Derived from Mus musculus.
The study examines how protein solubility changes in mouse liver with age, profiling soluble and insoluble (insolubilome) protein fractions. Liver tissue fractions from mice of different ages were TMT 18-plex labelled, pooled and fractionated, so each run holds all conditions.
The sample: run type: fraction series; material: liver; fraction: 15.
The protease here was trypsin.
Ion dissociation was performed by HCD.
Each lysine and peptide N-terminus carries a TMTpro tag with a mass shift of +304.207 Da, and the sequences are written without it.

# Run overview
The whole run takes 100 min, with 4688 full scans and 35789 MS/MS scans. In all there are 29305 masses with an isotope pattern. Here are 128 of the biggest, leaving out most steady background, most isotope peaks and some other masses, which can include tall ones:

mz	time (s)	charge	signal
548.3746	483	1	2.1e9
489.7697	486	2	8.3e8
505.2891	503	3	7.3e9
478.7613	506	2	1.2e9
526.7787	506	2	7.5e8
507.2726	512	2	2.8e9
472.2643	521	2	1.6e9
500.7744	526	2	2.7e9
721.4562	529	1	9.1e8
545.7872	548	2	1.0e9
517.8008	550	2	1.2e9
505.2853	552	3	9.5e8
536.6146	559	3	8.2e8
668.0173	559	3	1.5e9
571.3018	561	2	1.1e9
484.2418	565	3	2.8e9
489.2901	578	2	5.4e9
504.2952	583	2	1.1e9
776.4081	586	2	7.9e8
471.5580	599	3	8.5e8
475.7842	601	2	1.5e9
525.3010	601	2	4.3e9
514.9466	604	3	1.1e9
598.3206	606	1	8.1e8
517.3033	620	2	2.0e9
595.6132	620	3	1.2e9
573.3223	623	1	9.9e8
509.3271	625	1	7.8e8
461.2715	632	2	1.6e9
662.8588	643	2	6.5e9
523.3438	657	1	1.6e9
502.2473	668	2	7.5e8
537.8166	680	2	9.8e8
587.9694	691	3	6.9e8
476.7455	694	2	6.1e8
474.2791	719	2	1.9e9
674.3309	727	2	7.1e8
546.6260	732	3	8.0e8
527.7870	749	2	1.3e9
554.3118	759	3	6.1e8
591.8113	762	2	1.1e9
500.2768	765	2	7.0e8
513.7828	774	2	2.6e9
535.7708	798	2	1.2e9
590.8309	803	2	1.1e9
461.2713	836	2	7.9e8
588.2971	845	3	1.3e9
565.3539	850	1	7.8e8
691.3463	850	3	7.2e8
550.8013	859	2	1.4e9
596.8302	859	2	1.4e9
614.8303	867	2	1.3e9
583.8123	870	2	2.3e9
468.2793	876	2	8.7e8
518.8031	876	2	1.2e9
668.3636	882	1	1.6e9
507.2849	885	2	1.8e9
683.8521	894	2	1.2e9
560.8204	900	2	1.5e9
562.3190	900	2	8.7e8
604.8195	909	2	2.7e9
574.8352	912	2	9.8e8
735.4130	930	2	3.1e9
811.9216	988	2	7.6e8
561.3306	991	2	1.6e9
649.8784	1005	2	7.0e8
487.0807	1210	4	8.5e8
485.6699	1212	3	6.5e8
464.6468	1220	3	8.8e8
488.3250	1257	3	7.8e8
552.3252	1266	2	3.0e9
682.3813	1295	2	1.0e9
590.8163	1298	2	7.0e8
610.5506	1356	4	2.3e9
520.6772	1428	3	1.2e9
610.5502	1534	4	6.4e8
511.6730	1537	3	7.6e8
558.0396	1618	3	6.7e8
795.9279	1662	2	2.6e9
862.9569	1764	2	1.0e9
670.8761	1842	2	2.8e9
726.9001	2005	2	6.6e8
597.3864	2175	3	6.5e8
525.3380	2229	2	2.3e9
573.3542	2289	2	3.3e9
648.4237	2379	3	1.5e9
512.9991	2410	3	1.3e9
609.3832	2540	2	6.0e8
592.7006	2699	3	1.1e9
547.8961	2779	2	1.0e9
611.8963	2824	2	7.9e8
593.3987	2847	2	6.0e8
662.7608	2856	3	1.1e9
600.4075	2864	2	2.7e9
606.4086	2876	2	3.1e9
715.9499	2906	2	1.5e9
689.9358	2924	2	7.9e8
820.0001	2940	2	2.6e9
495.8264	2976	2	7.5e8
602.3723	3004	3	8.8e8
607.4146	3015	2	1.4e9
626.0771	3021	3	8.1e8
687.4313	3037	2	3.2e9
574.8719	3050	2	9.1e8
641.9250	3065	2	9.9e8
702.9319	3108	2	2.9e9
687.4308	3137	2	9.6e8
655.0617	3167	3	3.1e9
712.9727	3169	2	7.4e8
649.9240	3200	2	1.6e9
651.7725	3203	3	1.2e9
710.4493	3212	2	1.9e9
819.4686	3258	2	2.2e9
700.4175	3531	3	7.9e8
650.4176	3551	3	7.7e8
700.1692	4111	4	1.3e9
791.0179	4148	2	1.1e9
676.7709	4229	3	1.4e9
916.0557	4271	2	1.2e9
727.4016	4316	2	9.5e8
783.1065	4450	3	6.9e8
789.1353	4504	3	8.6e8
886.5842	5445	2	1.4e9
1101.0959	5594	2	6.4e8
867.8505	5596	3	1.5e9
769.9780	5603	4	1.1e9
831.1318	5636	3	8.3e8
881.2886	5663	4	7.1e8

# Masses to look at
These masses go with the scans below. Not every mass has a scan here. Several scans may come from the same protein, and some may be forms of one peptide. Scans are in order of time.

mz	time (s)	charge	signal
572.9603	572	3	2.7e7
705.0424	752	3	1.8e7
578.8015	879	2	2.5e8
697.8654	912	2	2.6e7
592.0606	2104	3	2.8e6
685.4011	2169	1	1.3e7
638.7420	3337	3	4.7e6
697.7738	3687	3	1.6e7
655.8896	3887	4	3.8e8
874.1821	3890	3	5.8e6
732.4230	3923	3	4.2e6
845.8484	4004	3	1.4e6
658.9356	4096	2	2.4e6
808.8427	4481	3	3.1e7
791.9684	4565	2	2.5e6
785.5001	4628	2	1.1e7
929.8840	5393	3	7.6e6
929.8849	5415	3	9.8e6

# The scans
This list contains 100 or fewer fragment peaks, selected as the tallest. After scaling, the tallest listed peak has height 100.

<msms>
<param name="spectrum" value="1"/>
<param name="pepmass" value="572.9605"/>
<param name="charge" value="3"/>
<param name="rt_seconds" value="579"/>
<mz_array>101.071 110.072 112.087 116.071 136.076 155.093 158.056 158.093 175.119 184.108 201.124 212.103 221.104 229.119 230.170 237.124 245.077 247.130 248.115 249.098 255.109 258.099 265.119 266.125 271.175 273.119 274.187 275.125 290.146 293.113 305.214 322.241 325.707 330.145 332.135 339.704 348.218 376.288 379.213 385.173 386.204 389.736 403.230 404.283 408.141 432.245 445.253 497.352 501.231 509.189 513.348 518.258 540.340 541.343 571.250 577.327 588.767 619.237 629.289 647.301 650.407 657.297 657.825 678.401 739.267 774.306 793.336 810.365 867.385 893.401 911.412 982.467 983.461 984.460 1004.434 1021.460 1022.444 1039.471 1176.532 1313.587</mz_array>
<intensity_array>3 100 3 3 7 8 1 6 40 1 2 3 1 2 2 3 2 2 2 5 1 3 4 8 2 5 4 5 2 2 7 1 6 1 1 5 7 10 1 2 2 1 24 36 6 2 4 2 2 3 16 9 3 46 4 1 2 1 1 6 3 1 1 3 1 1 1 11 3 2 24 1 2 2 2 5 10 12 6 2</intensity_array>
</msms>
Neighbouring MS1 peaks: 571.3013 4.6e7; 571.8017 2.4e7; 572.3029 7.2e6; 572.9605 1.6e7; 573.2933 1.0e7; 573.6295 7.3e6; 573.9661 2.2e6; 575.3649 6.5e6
Fragment matches:
- imm H, 110.072
- b2, 541.343
- y1, 175.119
- b1, 404.283
- y3, 403.230
- y7, 911.412
- a2, 513.348
- y8, 1039.471
- y6, 810.365
- y8-NH3, 1022.444
- a1, 376.288
- y4, 518.258
- int(HQ), 266.125
- imm Y, 136.076
- whole tag, 305.214
- y1-NH3, 158.093
- y9, 1176.532
- int(YED), 408.141
- y5, 647.301
- y2-NH3, 273.119
- b3(2+), 339.704
- int(HH), 275.125
- y8-H2O, 1021.460
- b5-H2O(2+), 445.253
- int(TY), 265.119
- int(TY-CO), 237.124
- a3, 650.407
- b3, 678.401
- imm Q, 101.071
- imm R-NH3, 112.087
- int(TYED), 509.189
- int(HH-CO), 247.130
- y2, 290.146
- y4-NH3, 501.231
- y9(2+), 588.767
- y7-H2O, 893.401
- b2(2+), 271.175
- int(DI-CO), 201.124
- int(YE), 293.113
- y3-NH3, 386.204
- y10, 1313.587
- int(ED), 245.077
- int(DI), 229.119
- y5-H2O, 629.289
- y10(2+), 657.297
- y6-NH3, 793.336
- b8(2+), 657.825
Top candidate: VHHQTYEDIDR (prob. 0.99)
Protein: Small ribosomal subunit protein mS22 (Mrps22, Q9CXW2)

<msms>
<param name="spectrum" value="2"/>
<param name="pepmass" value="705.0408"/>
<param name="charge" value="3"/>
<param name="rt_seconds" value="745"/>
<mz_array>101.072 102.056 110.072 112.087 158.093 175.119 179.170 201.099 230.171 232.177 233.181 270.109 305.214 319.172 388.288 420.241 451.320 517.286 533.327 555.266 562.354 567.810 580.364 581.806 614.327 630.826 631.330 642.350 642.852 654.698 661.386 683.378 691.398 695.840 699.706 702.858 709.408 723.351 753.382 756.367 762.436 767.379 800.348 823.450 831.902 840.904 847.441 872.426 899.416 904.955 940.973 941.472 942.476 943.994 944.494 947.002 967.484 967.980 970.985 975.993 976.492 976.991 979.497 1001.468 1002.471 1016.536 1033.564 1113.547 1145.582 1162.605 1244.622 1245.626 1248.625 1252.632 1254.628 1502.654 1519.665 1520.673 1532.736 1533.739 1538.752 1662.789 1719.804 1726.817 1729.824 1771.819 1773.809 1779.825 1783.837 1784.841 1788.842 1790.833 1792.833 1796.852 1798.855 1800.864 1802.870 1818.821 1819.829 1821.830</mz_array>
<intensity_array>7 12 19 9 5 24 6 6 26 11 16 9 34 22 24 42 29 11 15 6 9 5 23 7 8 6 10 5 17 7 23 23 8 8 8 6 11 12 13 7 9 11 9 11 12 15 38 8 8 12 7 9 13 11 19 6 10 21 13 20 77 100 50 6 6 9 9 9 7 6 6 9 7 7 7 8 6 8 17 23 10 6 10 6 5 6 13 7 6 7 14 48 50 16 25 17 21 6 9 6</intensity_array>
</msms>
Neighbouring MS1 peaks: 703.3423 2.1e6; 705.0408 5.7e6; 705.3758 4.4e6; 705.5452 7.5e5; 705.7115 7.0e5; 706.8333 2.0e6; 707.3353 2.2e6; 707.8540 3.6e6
Fragment matches:
- b1, 420.241
- y11(2+), 847.441
- whole tag, 305.214
- y1, 451.320
- b10, 1533.739
- y2, 580.364
- b3, 661.386
- b2, 533.327
- b11(2+), 831.902
- imm E, 102.056
- y3, 709.408
- y4, 823.450
- b6(2+), 517.286
- b10(2+), 767.379
- b6, 1033.564
- imm R-NH3, 112.087
- y2-H2O, 562.354
- b4, 762.436
- b6-NH3, 1016.536
- y3-H2O, 691.398
- b7-NH3, 1145.582
- imm Q, 101.072
- b7(2+), 581.806
- b9(2+), 702.858
- b11, 1662.789
- b7, 1162.605
Top candidate: DLQTRDEQNEEK (prob. 0.99)
Protein: Myosin-10 (Myh10, Q61879)

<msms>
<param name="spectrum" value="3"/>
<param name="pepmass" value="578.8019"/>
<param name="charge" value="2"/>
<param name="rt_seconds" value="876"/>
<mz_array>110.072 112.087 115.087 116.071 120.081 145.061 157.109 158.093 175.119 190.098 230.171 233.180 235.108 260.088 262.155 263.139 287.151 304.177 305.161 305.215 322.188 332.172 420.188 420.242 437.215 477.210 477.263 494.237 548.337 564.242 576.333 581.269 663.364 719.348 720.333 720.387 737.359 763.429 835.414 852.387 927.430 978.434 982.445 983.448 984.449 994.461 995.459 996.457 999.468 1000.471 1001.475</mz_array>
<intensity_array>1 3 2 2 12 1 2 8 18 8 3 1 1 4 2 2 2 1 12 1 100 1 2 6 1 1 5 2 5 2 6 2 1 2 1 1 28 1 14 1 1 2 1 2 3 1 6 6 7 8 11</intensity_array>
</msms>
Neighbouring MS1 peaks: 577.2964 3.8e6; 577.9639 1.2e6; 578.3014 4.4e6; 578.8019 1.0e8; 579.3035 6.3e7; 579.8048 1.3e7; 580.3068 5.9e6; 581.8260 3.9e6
Fragment matches:
- y2, 322.188
- y7, 737.359
- y1, 175.119
- b6, 835.414
- y2-NH3, 305.161
- imm F, 120.081
- y1-NH3, 158.093
- b3, 576.333
- b1, 420.242
- b2, 477.263
- a3, 548.337
- int(SGD), 260.088
- imm R-NH3, 112.087
- y5-NH3, 564.242
- y1-H2O, 157.109
- y3-NH3, 420.188
- y4, 494.237
- y7-H2O, 719.348
- y5, 581.269
- y7-NH3, 720.333
- b5, 720.387
- y2-H2O, 304.177
- b4, 663.364
- whole tag, 305.215
- y4-NH3, 477.210
- int(SG), 145.061
- y3, 437.215
Top candidate: DGVSGDFR (prob. 0.99)
Protein: Ribosyldihydronicotinamide dehydrogenase [quinone] (Nqo2, Q9JI75)

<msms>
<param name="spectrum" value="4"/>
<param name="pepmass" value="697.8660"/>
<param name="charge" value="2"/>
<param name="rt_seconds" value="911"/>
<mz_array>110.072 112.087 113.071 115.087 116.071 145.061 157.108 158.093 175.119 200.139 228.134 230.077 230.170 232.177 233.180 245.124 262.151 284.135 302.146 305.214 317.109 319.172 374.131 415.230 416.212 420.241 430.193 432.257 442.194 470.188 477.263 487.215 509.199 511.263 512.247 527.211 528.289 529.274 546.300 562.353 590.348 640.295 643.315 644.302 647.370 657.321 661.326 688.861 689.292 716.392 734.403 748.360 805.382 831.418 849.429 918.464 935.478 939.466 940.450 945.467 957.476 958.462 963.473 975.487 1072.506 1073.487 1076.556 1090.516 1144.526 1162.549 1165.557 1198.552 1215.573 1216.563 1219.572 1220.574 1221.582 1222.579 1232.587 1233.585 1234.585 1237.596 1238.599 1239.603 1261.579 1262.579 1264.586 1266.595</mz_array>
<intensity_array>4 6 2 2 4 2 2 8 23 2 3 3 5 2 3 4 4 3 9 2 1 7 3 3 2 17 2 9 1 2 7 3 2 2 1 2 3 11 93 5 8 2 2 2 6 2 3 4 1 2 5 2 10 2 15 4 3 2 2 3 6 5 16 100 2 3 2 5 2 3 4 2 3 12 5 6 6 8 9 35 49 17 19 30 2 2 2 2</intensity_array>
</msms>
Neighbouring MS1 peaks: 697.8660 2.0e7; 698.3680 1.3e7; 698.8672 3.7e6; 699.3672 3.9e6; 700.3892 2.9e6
Fragment matches:
- y10, 975.487
- y5, 546.300
- y1, 175.119
- b1, 420.241
- b7, 963.473
- b6, 849.429
- y5-NH3, 529.274
- y8, 805.382
- y4, 432.257
- y3-NH3, 302.146
- y1-NH3, 158.093
- b3, 590.348
- b2, 477.263
- y3, 319.172
- b4, 647.370
- y10-H2O, 957.476
- imm R-NH3, 112.087
- y10-NH3, 958.462
- a3, 562.353
- b5, 734.403
- y2-NH3, 245.124
- prec-H2O(2+), 688.861
- y9, 918.464
- y2, 262.151
- int(GSDN), 374.131
- int(NI), 228.134
- y6, 661.326
- b7-H2O, 945.467
- a7, 935.478
- y5-H2O, 528.289
- y4-NH3, 415.230
- int(DN), 230.077
- y7, 748.360
- y6-NH3, 644.302
- int(NI-CO), 200.139
- whole tag, 305.214
- int(SDNI), 430.193
- int(GS), 145.061
- b5-H2O, 716.392
- b8, 1076.556
- y1-H2O, 157.108
- y6-H2O, 643.315
- b6-H2O, 831.418
- int(SDN), 317.109
Top candidate: DGLGSDNIGSR (prob. 0.99)
Protein: RNA-binding protein 10 (Rbm10, Q99KG3)

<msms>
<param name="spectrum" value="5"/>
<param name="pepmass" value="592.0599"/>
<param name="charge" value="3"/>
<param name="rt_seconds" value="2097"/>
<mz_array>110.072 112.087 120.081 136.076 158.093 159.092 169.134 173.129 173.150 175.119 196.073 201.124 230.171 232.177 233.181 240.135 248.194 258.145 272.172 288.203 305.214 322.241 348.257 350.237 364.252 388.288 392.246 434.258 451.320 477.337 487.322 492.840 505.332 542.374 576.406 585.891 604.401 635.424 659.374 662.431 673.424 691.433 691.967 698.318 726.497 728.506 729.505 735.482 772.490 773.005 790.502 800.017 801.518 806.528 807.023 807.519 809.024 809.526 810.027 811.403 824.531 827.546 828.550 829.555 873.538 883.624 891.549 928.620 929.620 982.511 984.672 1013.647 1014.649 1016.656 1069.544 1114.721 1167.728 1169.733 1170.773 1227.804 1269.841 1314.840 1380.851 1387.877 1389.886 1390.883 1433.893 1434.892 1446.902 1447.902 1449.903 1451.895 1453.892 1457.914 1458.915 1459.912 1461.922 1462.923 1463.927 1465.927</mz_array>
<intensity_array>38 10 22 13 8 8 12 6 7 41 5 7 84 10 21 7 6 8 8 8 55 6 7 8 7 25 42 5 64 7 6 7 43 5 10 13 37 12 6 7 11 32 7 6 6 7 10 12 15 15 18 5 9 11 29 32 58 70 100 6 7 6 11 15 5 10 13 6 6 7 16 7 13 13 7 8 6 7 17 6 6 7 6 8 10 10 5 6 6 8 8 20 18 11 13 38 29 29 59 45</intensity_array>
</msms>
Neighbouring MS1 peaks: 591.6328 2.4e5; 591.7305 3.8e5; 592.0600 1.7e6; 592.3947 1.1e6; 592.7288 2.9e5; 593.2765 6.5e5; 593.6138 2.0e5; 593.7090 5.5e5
Fragment matches:
- y1, 451.320
- whole tag, 305.214
- b2, 505.332
- b1, 392.246
- b3, 604.401
- b4, 691.433
- y5, 1170.773
- y5(2+), 585.891
- b6, 891.549
- y6(2+), 635.424
- b4-H2O, 673.424
- y2, 883.624
- a3, 576.406
- a2, 477.337
- b7(2+), 662.431
- a1, 364.252
- y7(2+), 691.967
- b2-H2O, 487.322
- y6, 1269.841
- b6-H2O, 873.538
- y4(2+), 542.374
Top candidate: SIVSSLKK (prob. 0.99)
Protein: Zinc finger protein 571 (Zfp790, Q80ZX2)

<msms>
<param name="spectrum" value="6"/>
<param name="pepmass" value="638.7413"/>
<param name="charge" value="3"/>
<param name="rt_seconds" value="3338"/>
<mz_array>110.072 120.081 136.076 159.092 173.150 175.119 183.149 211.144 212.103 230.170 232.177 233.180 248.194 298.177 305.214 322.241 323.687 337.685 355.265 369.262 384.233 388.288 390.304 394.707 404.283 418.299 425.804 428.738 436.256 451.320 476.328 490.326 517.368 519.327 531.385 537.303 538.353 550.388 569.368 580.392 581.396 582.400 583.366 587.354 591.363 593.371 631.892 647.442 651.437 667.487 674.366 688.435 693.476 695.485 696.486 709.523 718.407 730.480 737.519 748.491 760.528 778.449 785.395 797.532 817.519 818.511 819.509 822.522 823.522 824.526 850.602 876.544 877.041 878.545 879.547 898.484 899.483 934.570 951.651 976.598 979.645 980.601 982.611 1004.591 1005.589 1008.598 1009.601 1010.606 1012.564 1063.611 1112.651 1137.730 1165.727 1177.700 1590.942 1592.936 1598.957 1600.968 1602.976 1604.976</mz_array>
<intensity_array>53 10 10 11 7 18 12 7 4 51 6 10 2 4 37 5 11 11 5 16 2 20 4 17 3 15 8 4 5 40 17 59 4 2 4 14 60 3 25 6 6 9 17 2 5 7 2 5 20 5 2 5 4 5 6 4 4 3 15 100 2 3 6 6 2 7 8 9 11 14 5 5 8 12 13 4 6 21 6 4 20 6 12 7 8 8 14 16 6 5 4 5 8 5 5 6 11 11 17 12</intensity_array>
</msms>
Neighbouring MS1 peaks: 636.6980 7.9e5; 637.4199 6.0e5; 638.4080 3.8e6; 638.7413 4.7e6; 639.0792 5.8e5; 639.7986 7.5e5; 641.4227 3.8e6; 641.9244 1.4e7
Fragment matches:
- y4, 748.491
- y2, 538.353
- b3(2+), 490.326
- y1, 451.320
- whole tag, 305.214
- y5, 934.570
- y3, 651.437
- b3, 979.645
- b4(2+), 583.366
- b1(2+), 369.262
- b1, 737.519
- imm W, 159.092
- b2(2+), 425.804
- b4, 1165.727
- a3, 951.651
- a4, 1137.730
- b2, 850.602
- b6(2+), 688.435
- y6, 1063.611
- a1, 709.523
- int(PLS), 298.177
- y4-H2O, 730.480
- b5(2+), 631.892
Top candidate: KLEWPLSK via the M+1 peak (prob. 0.90)
Protein: Glyoxalase domain-containing protein 4 (Glod4, Q9CPV4)

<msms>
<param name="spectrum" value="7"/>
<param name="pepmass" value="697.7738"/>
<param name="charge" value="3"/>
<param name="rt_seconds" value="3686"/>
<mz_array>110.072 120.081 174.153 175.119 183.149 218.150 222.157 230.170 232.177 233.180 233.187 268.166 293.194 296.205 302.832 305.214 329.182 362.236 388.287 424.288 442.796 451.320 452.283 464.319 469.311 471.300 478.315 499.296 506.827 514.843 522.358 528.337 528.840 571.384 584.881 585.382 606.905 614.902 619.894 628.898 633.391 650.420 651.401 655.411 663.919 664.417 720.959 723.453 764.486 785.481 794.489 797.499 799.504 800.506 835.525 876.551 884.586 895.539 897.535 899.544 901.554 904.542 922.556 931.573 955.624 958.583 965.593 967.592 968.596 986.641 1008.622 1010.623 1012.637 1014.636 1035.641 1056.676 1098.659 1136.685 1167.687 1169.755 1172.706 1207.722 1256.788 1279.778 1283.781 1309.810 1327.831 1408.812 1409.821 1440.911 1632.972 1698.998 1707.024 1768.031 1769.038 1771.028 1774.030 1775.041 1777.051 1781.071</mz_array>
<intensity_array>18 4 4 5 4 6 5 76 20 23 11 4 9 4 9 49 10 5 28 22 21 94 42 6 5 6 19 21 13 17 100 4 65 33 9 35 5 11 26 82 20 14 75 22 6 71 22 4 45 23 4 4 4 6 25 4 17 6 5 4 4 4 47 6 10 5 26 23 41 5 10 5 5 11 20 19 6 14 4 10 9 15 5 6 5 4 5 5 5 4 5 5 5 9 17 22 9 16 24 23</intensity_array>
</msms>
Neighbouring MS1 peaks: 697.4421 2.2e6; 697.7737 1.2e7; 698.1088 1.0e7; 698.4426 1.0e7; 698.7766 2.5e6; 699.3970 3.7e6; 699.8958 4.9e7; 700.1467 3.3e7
Fragment matches:
- y2, 522.358
- y1, 451.320
- b6(2+), 628.898
- y3, 651.401
- b7(2+), 664.417
- b4(2+), 528.840
- whole tag, 305.214
- y6, 922.556
- y4, 764.486
- b1, 452.283
- b5(2+), 585.382
- b6-H2O(2+), 619.894
- y5, 835.525
- b9(2+), 785.481
- b7-H2O(2+), 655.411
- a1, 424.288
- b8(2+), 720.959
- b2(2+), 442.796
- y3-H2O, 633.391
- y7, 1035.641
- b3(2+), 478.315
- b4, 1056.676
- b2, 884.586
- y9, 1207.722
- y8, 1136.685
- b5, 1169.755
- b3, 955.624
- b6, 1256.788
- b7, 1327.831
- b3-H2O(2+), 469.311
- imm F, 120.081
- b7-H2O, 1309.810
- b8, 1440.911
- y6-H2O, 904.542
Top candidate: FKATISALEAK (prob. 0.99)
Protein: Myosin-10 (Myh10, Q61879)

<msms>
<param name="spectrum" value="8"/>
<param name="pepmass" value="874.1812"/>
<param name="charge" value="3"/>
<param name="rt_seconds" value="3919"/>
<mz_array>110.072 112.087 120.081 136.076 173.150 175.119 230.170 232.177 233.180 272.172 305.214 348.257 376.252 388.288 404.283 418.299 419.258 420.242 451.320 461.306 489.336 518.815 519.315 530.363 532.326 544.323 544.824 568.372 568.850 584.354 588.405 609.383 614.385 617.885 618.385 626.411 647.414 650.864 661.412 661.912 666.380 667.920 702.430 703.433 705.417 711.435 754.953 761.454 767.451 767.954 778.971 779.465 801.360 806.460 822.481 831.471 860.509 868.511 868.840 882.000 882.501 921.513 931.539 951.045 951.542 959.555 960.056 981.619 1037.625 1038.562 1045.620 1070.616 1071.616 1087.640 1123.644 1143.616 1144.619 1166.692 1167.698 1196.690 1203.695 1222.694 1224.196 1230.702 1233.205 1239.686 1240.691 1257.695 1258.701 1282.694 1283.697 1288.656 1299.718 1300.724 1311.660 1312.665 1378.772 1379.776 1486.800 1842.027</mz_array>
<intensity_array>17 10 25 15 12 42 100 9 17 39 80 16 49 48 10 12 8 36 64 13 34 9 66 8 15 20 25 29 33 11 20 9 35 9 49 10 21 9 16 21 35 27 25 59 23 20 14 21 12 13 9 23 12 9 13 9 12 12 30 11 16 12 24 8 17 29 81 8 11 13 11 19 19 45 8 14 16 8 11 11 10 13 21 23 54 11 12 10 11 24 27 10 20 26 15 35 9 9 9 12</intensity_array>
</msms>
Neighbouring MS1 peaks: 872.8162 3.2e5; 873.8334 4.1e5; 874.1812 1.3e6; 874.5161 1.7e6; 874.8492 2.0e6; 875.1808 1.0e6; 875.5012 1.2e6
Fragment matches:
- whole tag, 305.214
- b4, 703.433
- b1, 376.252
- y9, 1087.640
- y1, 175.119
- y2, 272.172
- b2, 489.336
- prec-NH3(3+) isotope, 868.840
- b5(2+), 568.372
- y13(2+), 959.555
- y11-NH3 isotope, 1283.697
- y11 isotope, 1300.724
- y9(2+) isotope, 544.824
- imm F, 120.081
- y11-NH3, 1282.694
- b6(2+) isotope, 661.912
- b3, 588.405
- y9(2+), 544.323
- y11, 1299.718
- y9-NH3 isotope, 1071.616
- y9-NH3, 1070.616
- y13-NH3(2+) isotope, 951.542
- b6(2+), 661.412
- a1, 348.257
- b8(2+) isotope, 767.954
- prec-NH3(3+), 868.511
- b8(2+), 767.451
- imm R-NH3, 112.087
- y5, 626.411
- int(DKWP), 831.471
- y5-NH3, 609.383
- y13-NH3(2+), 951.045
Top candidate: ALVDKWPDFNTVVVRPR (prob. 0.99)
Protein: Glycine N-acyltransferase-like protein (Gm4952, Q5FW57)
Likely also present: NAKDVVVSYYNFYK/3 at m/z 874.83, with y1 451.320, y2 614.385, y3 761.454, b4 1037.625, y5 1038.562, y7 1288.656, y9 1486.800

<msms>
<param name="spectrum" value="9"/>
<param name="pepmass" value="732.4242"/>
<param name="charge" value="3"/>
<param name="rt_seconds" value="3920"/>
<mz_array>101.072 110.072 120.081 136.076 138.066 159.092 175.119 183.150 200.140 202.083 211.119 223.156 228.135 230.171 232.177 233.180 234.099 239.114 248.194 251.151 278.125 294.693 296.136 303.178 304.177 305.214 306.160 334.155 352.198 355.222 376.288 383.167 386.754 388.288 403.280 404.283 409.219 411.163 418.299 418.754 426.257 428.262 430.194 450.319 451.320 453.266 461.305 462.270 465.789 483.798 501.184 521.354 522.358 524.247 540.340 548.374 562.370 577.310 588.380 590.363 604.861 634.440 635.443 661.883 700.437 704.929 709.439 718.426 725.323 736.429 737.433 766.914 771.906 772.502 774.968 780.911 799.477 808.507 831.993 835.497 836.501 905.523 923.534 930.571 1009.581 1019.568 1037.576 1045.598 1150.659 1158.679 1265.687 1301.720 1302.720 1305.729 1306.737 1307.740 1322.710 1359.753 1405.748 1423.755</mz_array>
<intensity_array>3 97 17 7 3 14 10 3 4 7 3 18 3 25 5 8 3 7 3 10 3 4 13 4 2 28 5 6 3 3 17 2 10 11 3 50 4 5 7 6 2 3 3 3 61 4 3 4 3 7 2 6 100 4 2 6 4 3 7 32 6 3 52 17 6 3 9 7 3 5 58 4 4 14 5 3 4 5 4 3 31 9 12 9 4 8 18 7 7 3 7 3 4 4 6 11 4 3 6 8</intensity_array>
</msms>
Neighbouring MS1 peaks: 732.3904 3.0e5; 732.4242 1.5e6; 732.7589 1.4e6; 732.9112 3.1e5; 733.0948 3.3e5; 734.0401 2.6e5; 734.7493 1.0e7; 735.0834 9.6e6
Fragment matches:
- y2, 522.358
- imm H, 110.072
- y1, 451.320
- b3, 737.433
- y3, 635.443
- b1, 404.283
- b2, 590.363
- b4, 836.501
- whole tag, 305.214
- int(HI-CO), 223.156
- b6, 1037.576
- a1, 376.288
- imm F, 120.081
- y4, 772.502
- imm W, 159.092
- int(GTH), 296.136
- b5, 923.534
- y4(2+), 386.754
- int(HI), 251.151
- y6, 930.571
- a3, 709.439
- b5-H2O, 905.523
- b10, 1423.755
- b6-H2O, 1019.568
- b8, 1265.687
- y7, 1045.598
- int(SN), 202.083
- int(TH), 239.114
- b7, 1150.659
- int(WF), 334.155
- b10-H2O, 1405.748
- int(WF-CO), 306.160
- int(DGTH), 411.163
- a4, 808.507
- b11-H2O(2+), 771.906
- int(NI-CO), 200.140
- a6, 1009.581
- a2, 562.370
- int(GTHI), 409.219
- b9, 1322.710
- int(NI), 228.135
- int(THI), 352.198
- y10, 1359.753
- b11(2+), 780.911
- int(TH-CO), 211.119
- int(GTH-H2O), 278.125
- int(SNID), 430.194
- y6(2+), 465.789
- y8, 1158.679
Top candidate: VWFVSNIDGTHIAK (prob. 0.99)
Protein: Glucose-6-phosphate isomerase (Gpi, P06745)

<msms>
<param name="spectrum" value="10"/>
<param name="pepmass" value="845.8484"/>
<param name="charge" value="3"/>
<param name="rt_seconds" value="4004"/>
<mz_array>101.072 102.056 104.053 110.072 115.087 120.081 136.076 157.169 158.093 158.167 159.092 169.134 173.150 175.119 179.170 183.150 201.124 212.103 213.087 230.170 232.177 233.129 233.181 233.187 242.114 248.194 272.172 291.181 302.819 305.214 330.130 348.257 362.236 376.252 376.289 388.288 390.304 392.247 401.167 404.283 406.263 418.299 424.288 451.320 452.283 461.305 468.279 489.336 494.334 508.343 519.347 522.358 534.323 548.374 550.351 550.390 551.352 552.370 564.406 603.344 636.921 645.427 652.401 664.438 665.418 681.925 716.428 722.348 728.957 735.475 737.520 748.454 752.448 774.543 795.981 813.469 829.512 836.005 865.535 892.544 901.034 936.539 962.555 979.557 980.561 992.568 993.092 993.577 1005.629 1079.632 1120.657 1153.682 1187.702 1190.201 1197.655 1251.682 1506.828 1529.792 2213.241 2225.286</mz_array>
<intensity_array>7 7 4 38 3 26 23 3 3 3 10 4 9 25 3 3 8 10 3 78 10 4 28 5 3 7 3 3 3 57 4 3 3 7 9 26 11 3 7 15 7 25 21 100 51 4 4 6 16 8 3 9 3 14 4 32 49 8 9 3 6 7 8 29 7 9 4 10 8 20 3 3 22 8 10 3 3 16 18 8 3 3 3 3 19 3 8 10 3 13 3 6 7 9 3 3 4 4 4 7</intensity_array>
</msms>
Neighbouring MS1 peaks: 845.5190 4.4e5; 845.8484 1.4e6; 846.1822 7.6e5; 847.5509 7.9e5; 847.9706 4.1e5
Fragment matches:
- y1, 451.320
- whole tag, 305.214
- b1, 452.283
- b2, 551.352
- y2, 550.390
- b3, 664.438
- imm F, 120.081
- y4, 752.448
- a1, 424.288
- b4, 735.475
- y6, 980.561
- y5, 865.535
- b10(2+), 836.005
- y7, 1079.632
- b13(2+), 993.577
- b11(2+), 892.544
- y13(2+), 993.092
- b8(2+), 728.957
- y3, 665.418
- y6-H2O, 962.555
- y11(2+), 901.034
- int(TKVD), 748.454
Top candidate: FVIATSTKVDISDVK (prob. 0.99)
Protein: Large ribosomal subunit protein eL6 (Rpl6, P47911)

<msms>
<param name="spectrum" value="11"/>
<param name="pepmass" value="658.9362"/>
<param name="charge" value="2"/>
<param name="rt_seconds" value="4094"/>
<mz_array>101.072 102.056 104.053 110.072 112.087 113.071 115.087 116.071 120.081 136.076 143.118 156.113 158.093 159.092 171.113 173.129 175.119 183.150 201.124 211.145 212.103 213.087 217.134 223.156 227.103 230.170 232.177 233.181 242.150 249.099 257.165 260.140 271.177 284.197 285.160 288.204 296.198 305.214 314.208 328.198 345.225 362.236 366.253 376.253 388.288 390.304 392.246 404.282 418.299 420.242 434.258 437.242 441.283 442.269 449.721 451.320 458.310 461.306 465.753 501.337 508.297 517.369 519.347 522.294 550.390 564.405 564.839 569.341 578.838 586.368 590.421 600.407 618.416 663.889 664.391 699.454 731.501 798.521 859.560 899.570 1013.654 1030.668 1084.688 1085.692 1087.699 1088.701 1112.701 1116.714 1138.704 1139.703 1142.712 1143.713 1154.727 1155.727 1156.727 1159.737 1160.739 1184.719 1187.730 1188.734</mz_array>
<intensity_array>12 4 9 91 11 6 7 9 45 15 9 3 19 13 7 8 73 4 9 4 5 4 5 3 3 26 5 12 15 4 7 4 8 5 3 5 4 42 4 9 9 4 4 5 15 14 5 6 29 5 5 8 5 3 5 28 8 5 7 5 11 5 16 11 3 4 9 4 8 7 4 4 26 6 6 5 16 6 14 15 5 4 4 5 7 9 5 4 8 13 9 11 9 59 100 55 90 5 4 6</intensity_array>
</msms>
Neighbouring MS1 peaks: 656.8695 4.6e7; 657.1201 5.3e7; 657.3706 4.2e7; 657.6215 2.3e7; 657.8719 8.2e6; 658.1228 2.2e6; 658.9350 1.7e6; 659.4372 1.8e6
Fragment matches:
- y1, 175.119
- whole tag, 305.214
- b1, 418.299
- b3, 618.416
- y1-NH3, 158.093
- b4, 731.501
- b2, 519.347
- y8, 899.570
- b5, 859.560
- a1, 390.304
- imm Q, 101.072
- imm R-NH3, 112.087
- y3-NH3, 328.198
- y3, 345.225
- y4, 458.310
- y2-NH3, 271.177
- y5, 586.368
- y7, 798.521
- y4-NH3, 441.283
- y6, 699.454
- b2-H2O, 501.337
- y2, 288.204
- int(LGI), 284.197
- b3-H2O, 600.407
- int(TVL-H2O), 296.198
- int(TVL), 314.208
- a3, 590.421
- y5-NH3, 569.341
- int(TVLQ), 442.269
Top candidate: LTVLQLGIR (prob. 0.99)
Protein: Serine/threonine-protein kinase VRK2 (Vrk2, Q8BN21)

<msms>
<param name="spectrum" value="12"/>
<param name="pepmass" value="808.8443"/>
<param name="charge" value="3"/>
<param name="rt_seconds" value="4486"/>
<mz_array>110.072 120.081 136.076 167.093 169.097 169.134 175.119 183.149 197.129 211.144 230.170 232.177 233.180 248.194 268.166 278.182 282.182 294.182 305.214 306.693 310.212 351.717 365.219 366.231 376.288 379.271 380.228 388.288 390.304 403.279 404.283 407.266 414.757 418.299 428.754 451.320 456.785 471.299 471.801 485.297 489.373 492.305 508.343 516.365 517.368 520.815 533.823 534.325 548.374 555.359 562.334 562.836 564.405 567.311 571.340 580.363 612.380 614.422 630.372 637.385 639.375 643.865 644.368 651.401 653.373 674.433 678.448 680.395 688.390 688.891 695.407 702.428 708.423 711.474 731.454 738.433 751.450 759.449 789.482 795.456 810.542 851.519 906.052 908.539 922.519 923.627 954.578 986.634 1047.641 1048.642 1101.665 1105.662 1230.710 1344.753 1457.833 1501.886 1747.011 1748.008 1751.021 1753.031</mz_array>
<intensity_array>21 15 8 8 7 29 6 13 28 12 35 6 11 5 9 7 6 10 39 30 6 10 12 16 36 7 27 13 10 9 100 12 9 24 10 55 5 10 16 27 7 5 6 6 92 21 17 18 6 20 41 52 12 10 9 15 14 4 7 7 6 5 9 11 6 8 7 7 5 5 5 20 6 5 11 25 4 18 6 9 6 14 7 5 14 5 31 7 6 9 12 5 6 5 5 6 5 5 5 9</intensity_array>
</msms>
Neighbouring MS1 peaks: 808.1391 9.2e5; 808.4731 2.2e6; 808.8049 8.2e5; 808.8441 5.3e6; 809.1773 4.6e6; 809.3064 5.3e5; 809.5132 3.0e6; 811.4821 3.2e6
Fragment matches:
- b1, 404.283
- b2, 517.368
- y1, 451.320
- whole tag, 305.214
- a1, 376.288
- y11(2+), 954.578
- imm F, 120.081
- y5, 922.519
- int(LPPV), 407.266
- y2, 564.405
- int(PPV), 294.182
- a2, 489.373
- y3, 678.448
- y10(2+), 906.052
- int(PPVIFK), 986.634
- b5, 810.542
- y7, 1501.886
- y4-H2O, 789.482
- int(PVI), 310.212
- b4, 711.474
- b6, 923.627
- int(FKD), 695.407
- b3, 614.422
- y7(2+), 751.450
Top candidate: VLPPVIFKDENLK (prob. 0.99)
Protein: Small ribosomal subunit protein mS22 (Mrps22, Q9CXW2)

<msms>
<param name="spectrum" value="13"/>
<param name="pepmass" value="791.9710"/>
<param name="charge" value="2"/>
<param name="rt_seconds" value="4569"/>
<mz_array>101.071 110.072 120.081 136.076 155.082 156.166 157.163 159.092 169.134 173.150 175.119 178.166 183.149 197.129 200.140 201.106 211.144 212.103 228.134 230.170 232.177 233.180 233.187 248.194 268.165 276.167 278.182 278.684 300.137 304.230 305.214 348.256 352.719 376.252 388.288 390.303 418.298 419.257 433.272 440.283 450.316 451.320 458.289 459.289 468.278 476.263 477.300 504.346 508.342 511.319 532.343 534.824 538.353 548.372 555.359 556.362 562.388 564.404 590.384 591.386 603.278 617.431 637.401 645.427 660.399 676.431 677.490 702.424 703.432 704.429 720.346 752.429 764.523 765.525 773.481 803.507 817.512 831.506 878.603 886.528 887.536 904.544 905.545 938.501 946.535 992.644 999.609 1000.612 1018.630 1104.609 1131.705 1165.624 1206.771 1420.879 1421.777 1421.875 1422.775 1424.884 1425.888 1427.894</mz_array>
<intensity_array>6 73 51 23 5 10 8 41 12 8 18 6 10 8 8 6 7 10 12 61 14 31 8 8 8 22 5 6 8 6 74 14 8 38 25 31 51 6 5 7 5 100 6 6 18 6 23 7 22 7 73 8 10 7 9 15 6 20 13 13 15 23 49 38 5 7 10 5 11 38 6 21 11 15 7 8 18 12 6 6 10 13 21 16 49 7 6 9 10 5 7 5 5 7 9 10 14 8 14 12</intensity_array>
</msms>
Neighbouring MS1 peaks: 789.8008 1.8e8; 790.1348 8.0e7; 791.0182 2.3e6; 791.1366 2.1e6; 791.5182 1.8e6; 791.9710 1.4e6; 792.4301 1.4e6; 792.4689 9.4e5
Fragment matches:
- y1, 451.320
- whole tag, 305.214
- b2, 532.343
- b1, 418.298
- y2, 637.401
- b5, 946.535
- imm W, 159.092
- b3, 645.427
- a1, 390.303
- a3, 617.431
- y3, 752.429
- y4, 938.501
- b4, 831.506
- a4, 803.507
- a2, 504.346
- y6, 1165.624
Top candidate: LNIWDWK (prob. 0.99)
Protein: Pre-mRNA-processing factor 17 (Cdc40, Q9DC48)

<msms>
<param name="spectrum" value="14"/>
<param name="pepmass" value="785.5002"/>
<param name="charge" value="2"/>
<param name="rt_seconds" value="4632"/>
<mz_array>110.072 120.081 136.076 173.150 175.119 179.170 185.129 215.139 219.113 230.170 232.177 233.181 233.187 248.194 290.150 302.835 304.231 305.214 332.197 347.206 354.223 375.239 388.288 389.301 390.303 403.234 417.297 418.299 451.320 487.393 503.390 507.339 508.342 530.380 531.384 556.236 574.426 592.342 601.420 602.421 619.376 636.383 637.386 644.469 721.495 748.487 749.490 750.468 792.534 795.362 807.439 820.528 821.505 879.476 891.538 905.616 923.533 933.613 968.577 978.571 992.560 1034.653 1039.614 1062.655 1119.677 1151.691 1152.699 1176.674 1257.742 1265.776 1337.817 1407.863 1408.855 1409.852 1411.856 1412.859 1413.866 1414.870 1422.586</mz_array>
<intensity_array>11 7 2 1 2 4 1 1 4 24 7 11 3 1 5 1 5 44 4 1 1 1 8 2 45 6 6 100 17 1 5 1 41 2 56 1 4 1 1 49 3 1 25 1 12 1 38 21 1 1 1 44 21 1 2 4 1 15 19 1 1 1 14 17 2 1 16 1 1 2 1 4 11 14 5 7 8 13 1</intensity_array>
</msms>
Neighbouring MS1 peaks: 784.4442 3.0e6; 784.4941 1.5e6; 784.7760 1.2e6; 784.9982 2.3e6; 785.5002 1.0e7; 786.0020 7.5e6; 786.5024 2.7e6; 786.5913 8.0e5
Fragment matches:
- b1, 418.299
- b2, 531.384
- b3, 602.421
- a1, 390.303
- whole tag, 305.214
- b5, 820.528
- y2, 508.342
- b4, 749.490
- y3, 637.386
- y5, 821.505
- y4, 750.468
- y6, 968.577
- y1, 451.320
- b7, 1062.655
- y8, 1152.699
- b6, 933.613
- y7, 1039.614
- a4, 721.495
- imm F, 120.081
- int(IAFA), 403.234
- a2, 503.390
- int(AFA), 290.150
- a6, 905.616
- int(IAF), 332.197
- a3, 574.426
- int(AF), 219.113
- y3-H2O, 619.376
- b8, 1119.677
- int(IA), 185.129
- a5, 792.534
- a7, 1034.653
Top candidate: IIAFALEGK (prob. 0.99)
Protein: Trans-Golgi network integral membrane protein 1 (Tgoln1, Q62313) (or a close relative)

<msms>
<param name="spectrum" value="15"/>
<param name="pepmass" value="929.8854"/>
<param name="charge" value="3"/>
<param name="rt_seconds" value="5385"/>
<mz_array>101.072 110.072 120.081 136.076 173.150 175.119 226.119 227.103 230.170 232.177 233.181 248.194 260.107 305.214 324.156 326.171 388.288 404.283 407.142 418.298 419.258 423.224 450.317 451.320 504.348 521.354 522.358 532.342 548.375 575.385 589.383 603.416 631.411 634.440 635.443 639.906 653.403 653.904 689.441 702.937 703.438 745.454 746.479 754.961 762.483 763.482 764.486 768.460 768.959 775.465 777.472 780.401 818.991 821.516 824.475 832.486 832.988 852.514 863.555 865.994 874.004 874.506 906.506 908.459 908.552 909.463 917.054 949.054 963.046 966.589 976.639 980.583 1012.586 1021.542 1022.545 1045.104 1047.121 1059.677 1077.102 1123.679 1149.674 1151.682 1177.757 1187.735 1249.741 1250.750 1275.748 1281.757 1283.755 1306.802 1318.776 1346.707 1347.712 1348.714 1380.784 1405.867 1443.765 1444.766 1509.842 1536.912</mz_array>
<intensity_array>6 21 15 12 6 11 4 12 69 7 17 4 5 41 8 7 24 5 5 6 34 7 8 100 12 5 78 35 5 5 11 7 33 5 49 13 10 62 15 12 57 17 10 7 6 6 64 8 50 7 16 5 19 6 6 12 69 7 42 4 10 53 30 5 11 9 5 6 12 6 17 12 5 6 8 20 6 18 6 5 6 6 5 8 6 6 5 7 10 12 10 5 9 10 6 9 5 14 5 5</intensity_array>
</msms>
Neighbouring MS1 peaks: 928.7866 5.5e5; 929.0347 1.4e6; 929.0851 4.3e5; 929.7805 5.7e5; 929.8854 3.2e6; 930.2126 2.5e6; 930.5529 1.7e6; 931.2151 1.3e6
Fragment matches:
- y1, 451.320
- y2, 522.358
- b9(2+), 832.988
- y4, 764.486
- b6(2+), 653.904
- b7(2+), 703.438
- b8(2+), 768.959
- y3, 635.443
- y5, 863.555
- whole tag, 305.214
- b2, 532.342
- b1, 419.258
- b3, 631.411
- b10(2+), 906.506
- y7-CH4SO, 1059.677
- b4, 745.454
- y6, 976.639
- a2, 504.348
- b11(2+), 963.046
- b6, 1306.802
- prec-CH4SO(3+), 908.552
- b5(2+), 589.383
- y9-CH4SO, 1318.776
- y4-H2O, 746.479
- b7, 1405.867
- y8-CH4SO, 1187.735
- int(VNKE), 775.465
- a3, 603.416
- b13(2+), 1077.102
- imm Q, 101.072
- b9-NH3(2+), 824.475
- b12(2+), 1012.586
- b8, 1536.912
- y7, 1123.679
- int(MQ), 260.107
- int(MQM(ox)), 407.142
- b5, 1177.757
Top candidate: NLVNKEVMQM(ox)LVELAK (prob. 0.99)
Protein: Glucose-6-phosphate isomerase (Gpi, P06745)

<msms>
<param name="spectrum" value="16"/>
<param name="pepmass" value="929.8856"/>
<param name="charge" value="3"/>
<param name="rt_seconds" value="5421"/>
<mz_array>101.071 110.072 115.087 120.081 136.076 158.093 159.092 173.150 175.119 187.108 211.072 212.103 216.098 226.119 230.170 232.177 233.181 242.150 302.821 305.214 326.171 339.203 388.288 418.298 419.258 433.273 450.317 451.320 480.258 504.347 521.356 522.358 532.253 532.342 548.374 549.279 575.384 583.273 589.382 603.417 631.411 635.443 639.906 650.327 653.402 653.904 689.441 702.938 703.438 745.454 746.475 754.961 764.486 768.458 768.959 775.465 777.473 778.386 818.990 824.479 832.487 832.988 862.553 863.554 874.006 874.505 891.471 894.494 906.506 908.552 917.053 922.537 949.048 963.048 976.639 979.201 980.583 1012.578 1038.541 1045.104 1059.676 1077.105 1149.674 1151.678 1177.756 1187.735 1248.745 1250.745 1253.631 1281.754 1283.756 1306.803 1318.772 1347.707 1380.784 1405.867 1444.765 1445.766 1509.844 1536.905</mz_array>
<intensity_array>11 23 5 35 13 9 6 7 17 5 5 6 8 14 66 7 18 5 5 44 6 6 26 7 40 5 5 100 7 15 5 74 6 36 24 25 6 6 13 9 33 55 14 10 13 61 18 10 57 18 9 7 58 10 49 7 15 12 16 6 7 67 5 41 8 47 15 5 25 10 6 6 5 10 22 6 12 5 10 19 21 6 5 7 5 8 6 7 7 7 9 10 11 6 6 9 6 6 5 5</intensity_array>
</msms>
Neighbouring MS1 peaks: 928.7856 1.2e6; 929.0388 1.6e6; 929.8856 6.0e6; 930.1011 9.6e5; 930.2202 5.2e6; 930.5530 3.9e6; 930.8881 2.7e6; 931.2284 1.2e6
The same precursor as scan 15. Shared peaks include that scan's b12(2+), b13(2+), y1, y2, y3, y4, y5 and y6.
Fragment matches:
- y1, 451.320
- y2, 522.358
- b9(2+), 832.988
- b6(2+), 653.904
- y4, 764.486
- b7(2+), 703.438
- y3, 635.443
- b8(2+), 768.959
- whole tag, 305.214
- y5, 863.554
- b1, 419.258
- b2, 532.342
- b3, 631.411
- b10(2+), 906.506
- y6, 976.639
- y7-CH4SO, 1059.676
- b4, 745.454
- a2, 504.347
- b5(2+), 589.382
- y9-CH4SO, 1318.772
- imm Q, 101.071
- prec-CH4SO(3+), 908.552
- b11(2+), 963.048
- b6, 1306.803
- b7, 1405.867
- a3, 603.417
- y4-H2O, 746.475
- y8-CH4SO, 1187.735
- int(VNKE), 775.465
- b13(2+), 1077.105
- b9-NH3(2+), 824.479
- b12(2+), 1012.578
- b8, 1536.905
- b5, 1177.756
Top candidate: NLVNKEVMQM(ox)LVELAK (prob. 0.99)
Protein: Glucose-6-phosphate isomerase (Gpi, P06745)

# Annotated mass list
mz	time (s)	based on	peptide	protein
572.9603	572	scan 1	VHHQTYEDIDR	Mrps22
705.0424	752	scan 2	DLQTRDEQNEEK	Myh10
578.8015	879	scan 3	DGVSGDFR	Nqo2
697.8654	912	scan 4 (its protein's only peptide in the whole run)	DGLGSDNIGSR	Rbm10 (rests on one peptide)
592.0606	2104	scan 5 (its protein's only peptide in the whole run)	SIVSSLKK	Zfp790 (rests on one peptide)
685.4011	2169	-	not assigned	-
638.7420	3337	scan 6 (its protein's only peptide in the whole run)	KLEWPLSK via the M+1 peak	Glod4 (rests on one peptide)
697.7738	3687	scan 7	FKATISALEAK	Myh10
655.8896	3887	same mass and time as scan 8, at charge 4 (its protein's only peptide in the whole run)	ALVDKWPDFNTVVVRPR	Gm4952 (rests on one peptide)
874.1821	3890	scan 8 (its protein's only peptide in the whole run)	ALVDKWPDFNTVVVRPR	Gm4952 (rests on one peptide)
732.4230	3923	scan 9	VWFVSNIDGTHIAK	Gpi
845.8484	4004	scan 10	FVIATSTKVDISDVK	Rpl6
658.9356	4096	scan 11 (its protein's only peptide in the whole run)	LTVLQLGIR	Vrk2 (rests on one peptide)
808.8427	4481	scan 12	VLPPVIFKDENLK	Mrps22
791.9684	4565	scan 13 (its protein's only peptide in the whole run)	LNIWDWK	Cdc40 (rests on one peptide)
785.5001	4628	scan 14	IIAFALEGK	Tgoln1 (or a close relative)
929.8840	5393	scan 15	NLVNKEVMQM(ox)LVELAK	Gpi
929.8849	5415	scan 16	NLVNKEVMQM(ox)LVELAK	Gpi

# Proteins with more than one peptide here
- Scans 1 and 12: 2 peptides of Small ribosomal subunit protein mS22 (Mrps22, Q9CXW2). These scans cover residues 203-215 and 244-254 of its 359 residues.
- Scans 2 and 7: 2 peptides of Myosin-10 (Myh10, Q61879). These scans cover residues 1579-1590 and 1812-1822 of its 1976 residues.
- Scans 9, 15 and 16: 2 peptides of Glucose-6-phosphate isomerase (Gpi, P06745). These scans cover residues 58-73 and 181-194 of its 558 residues.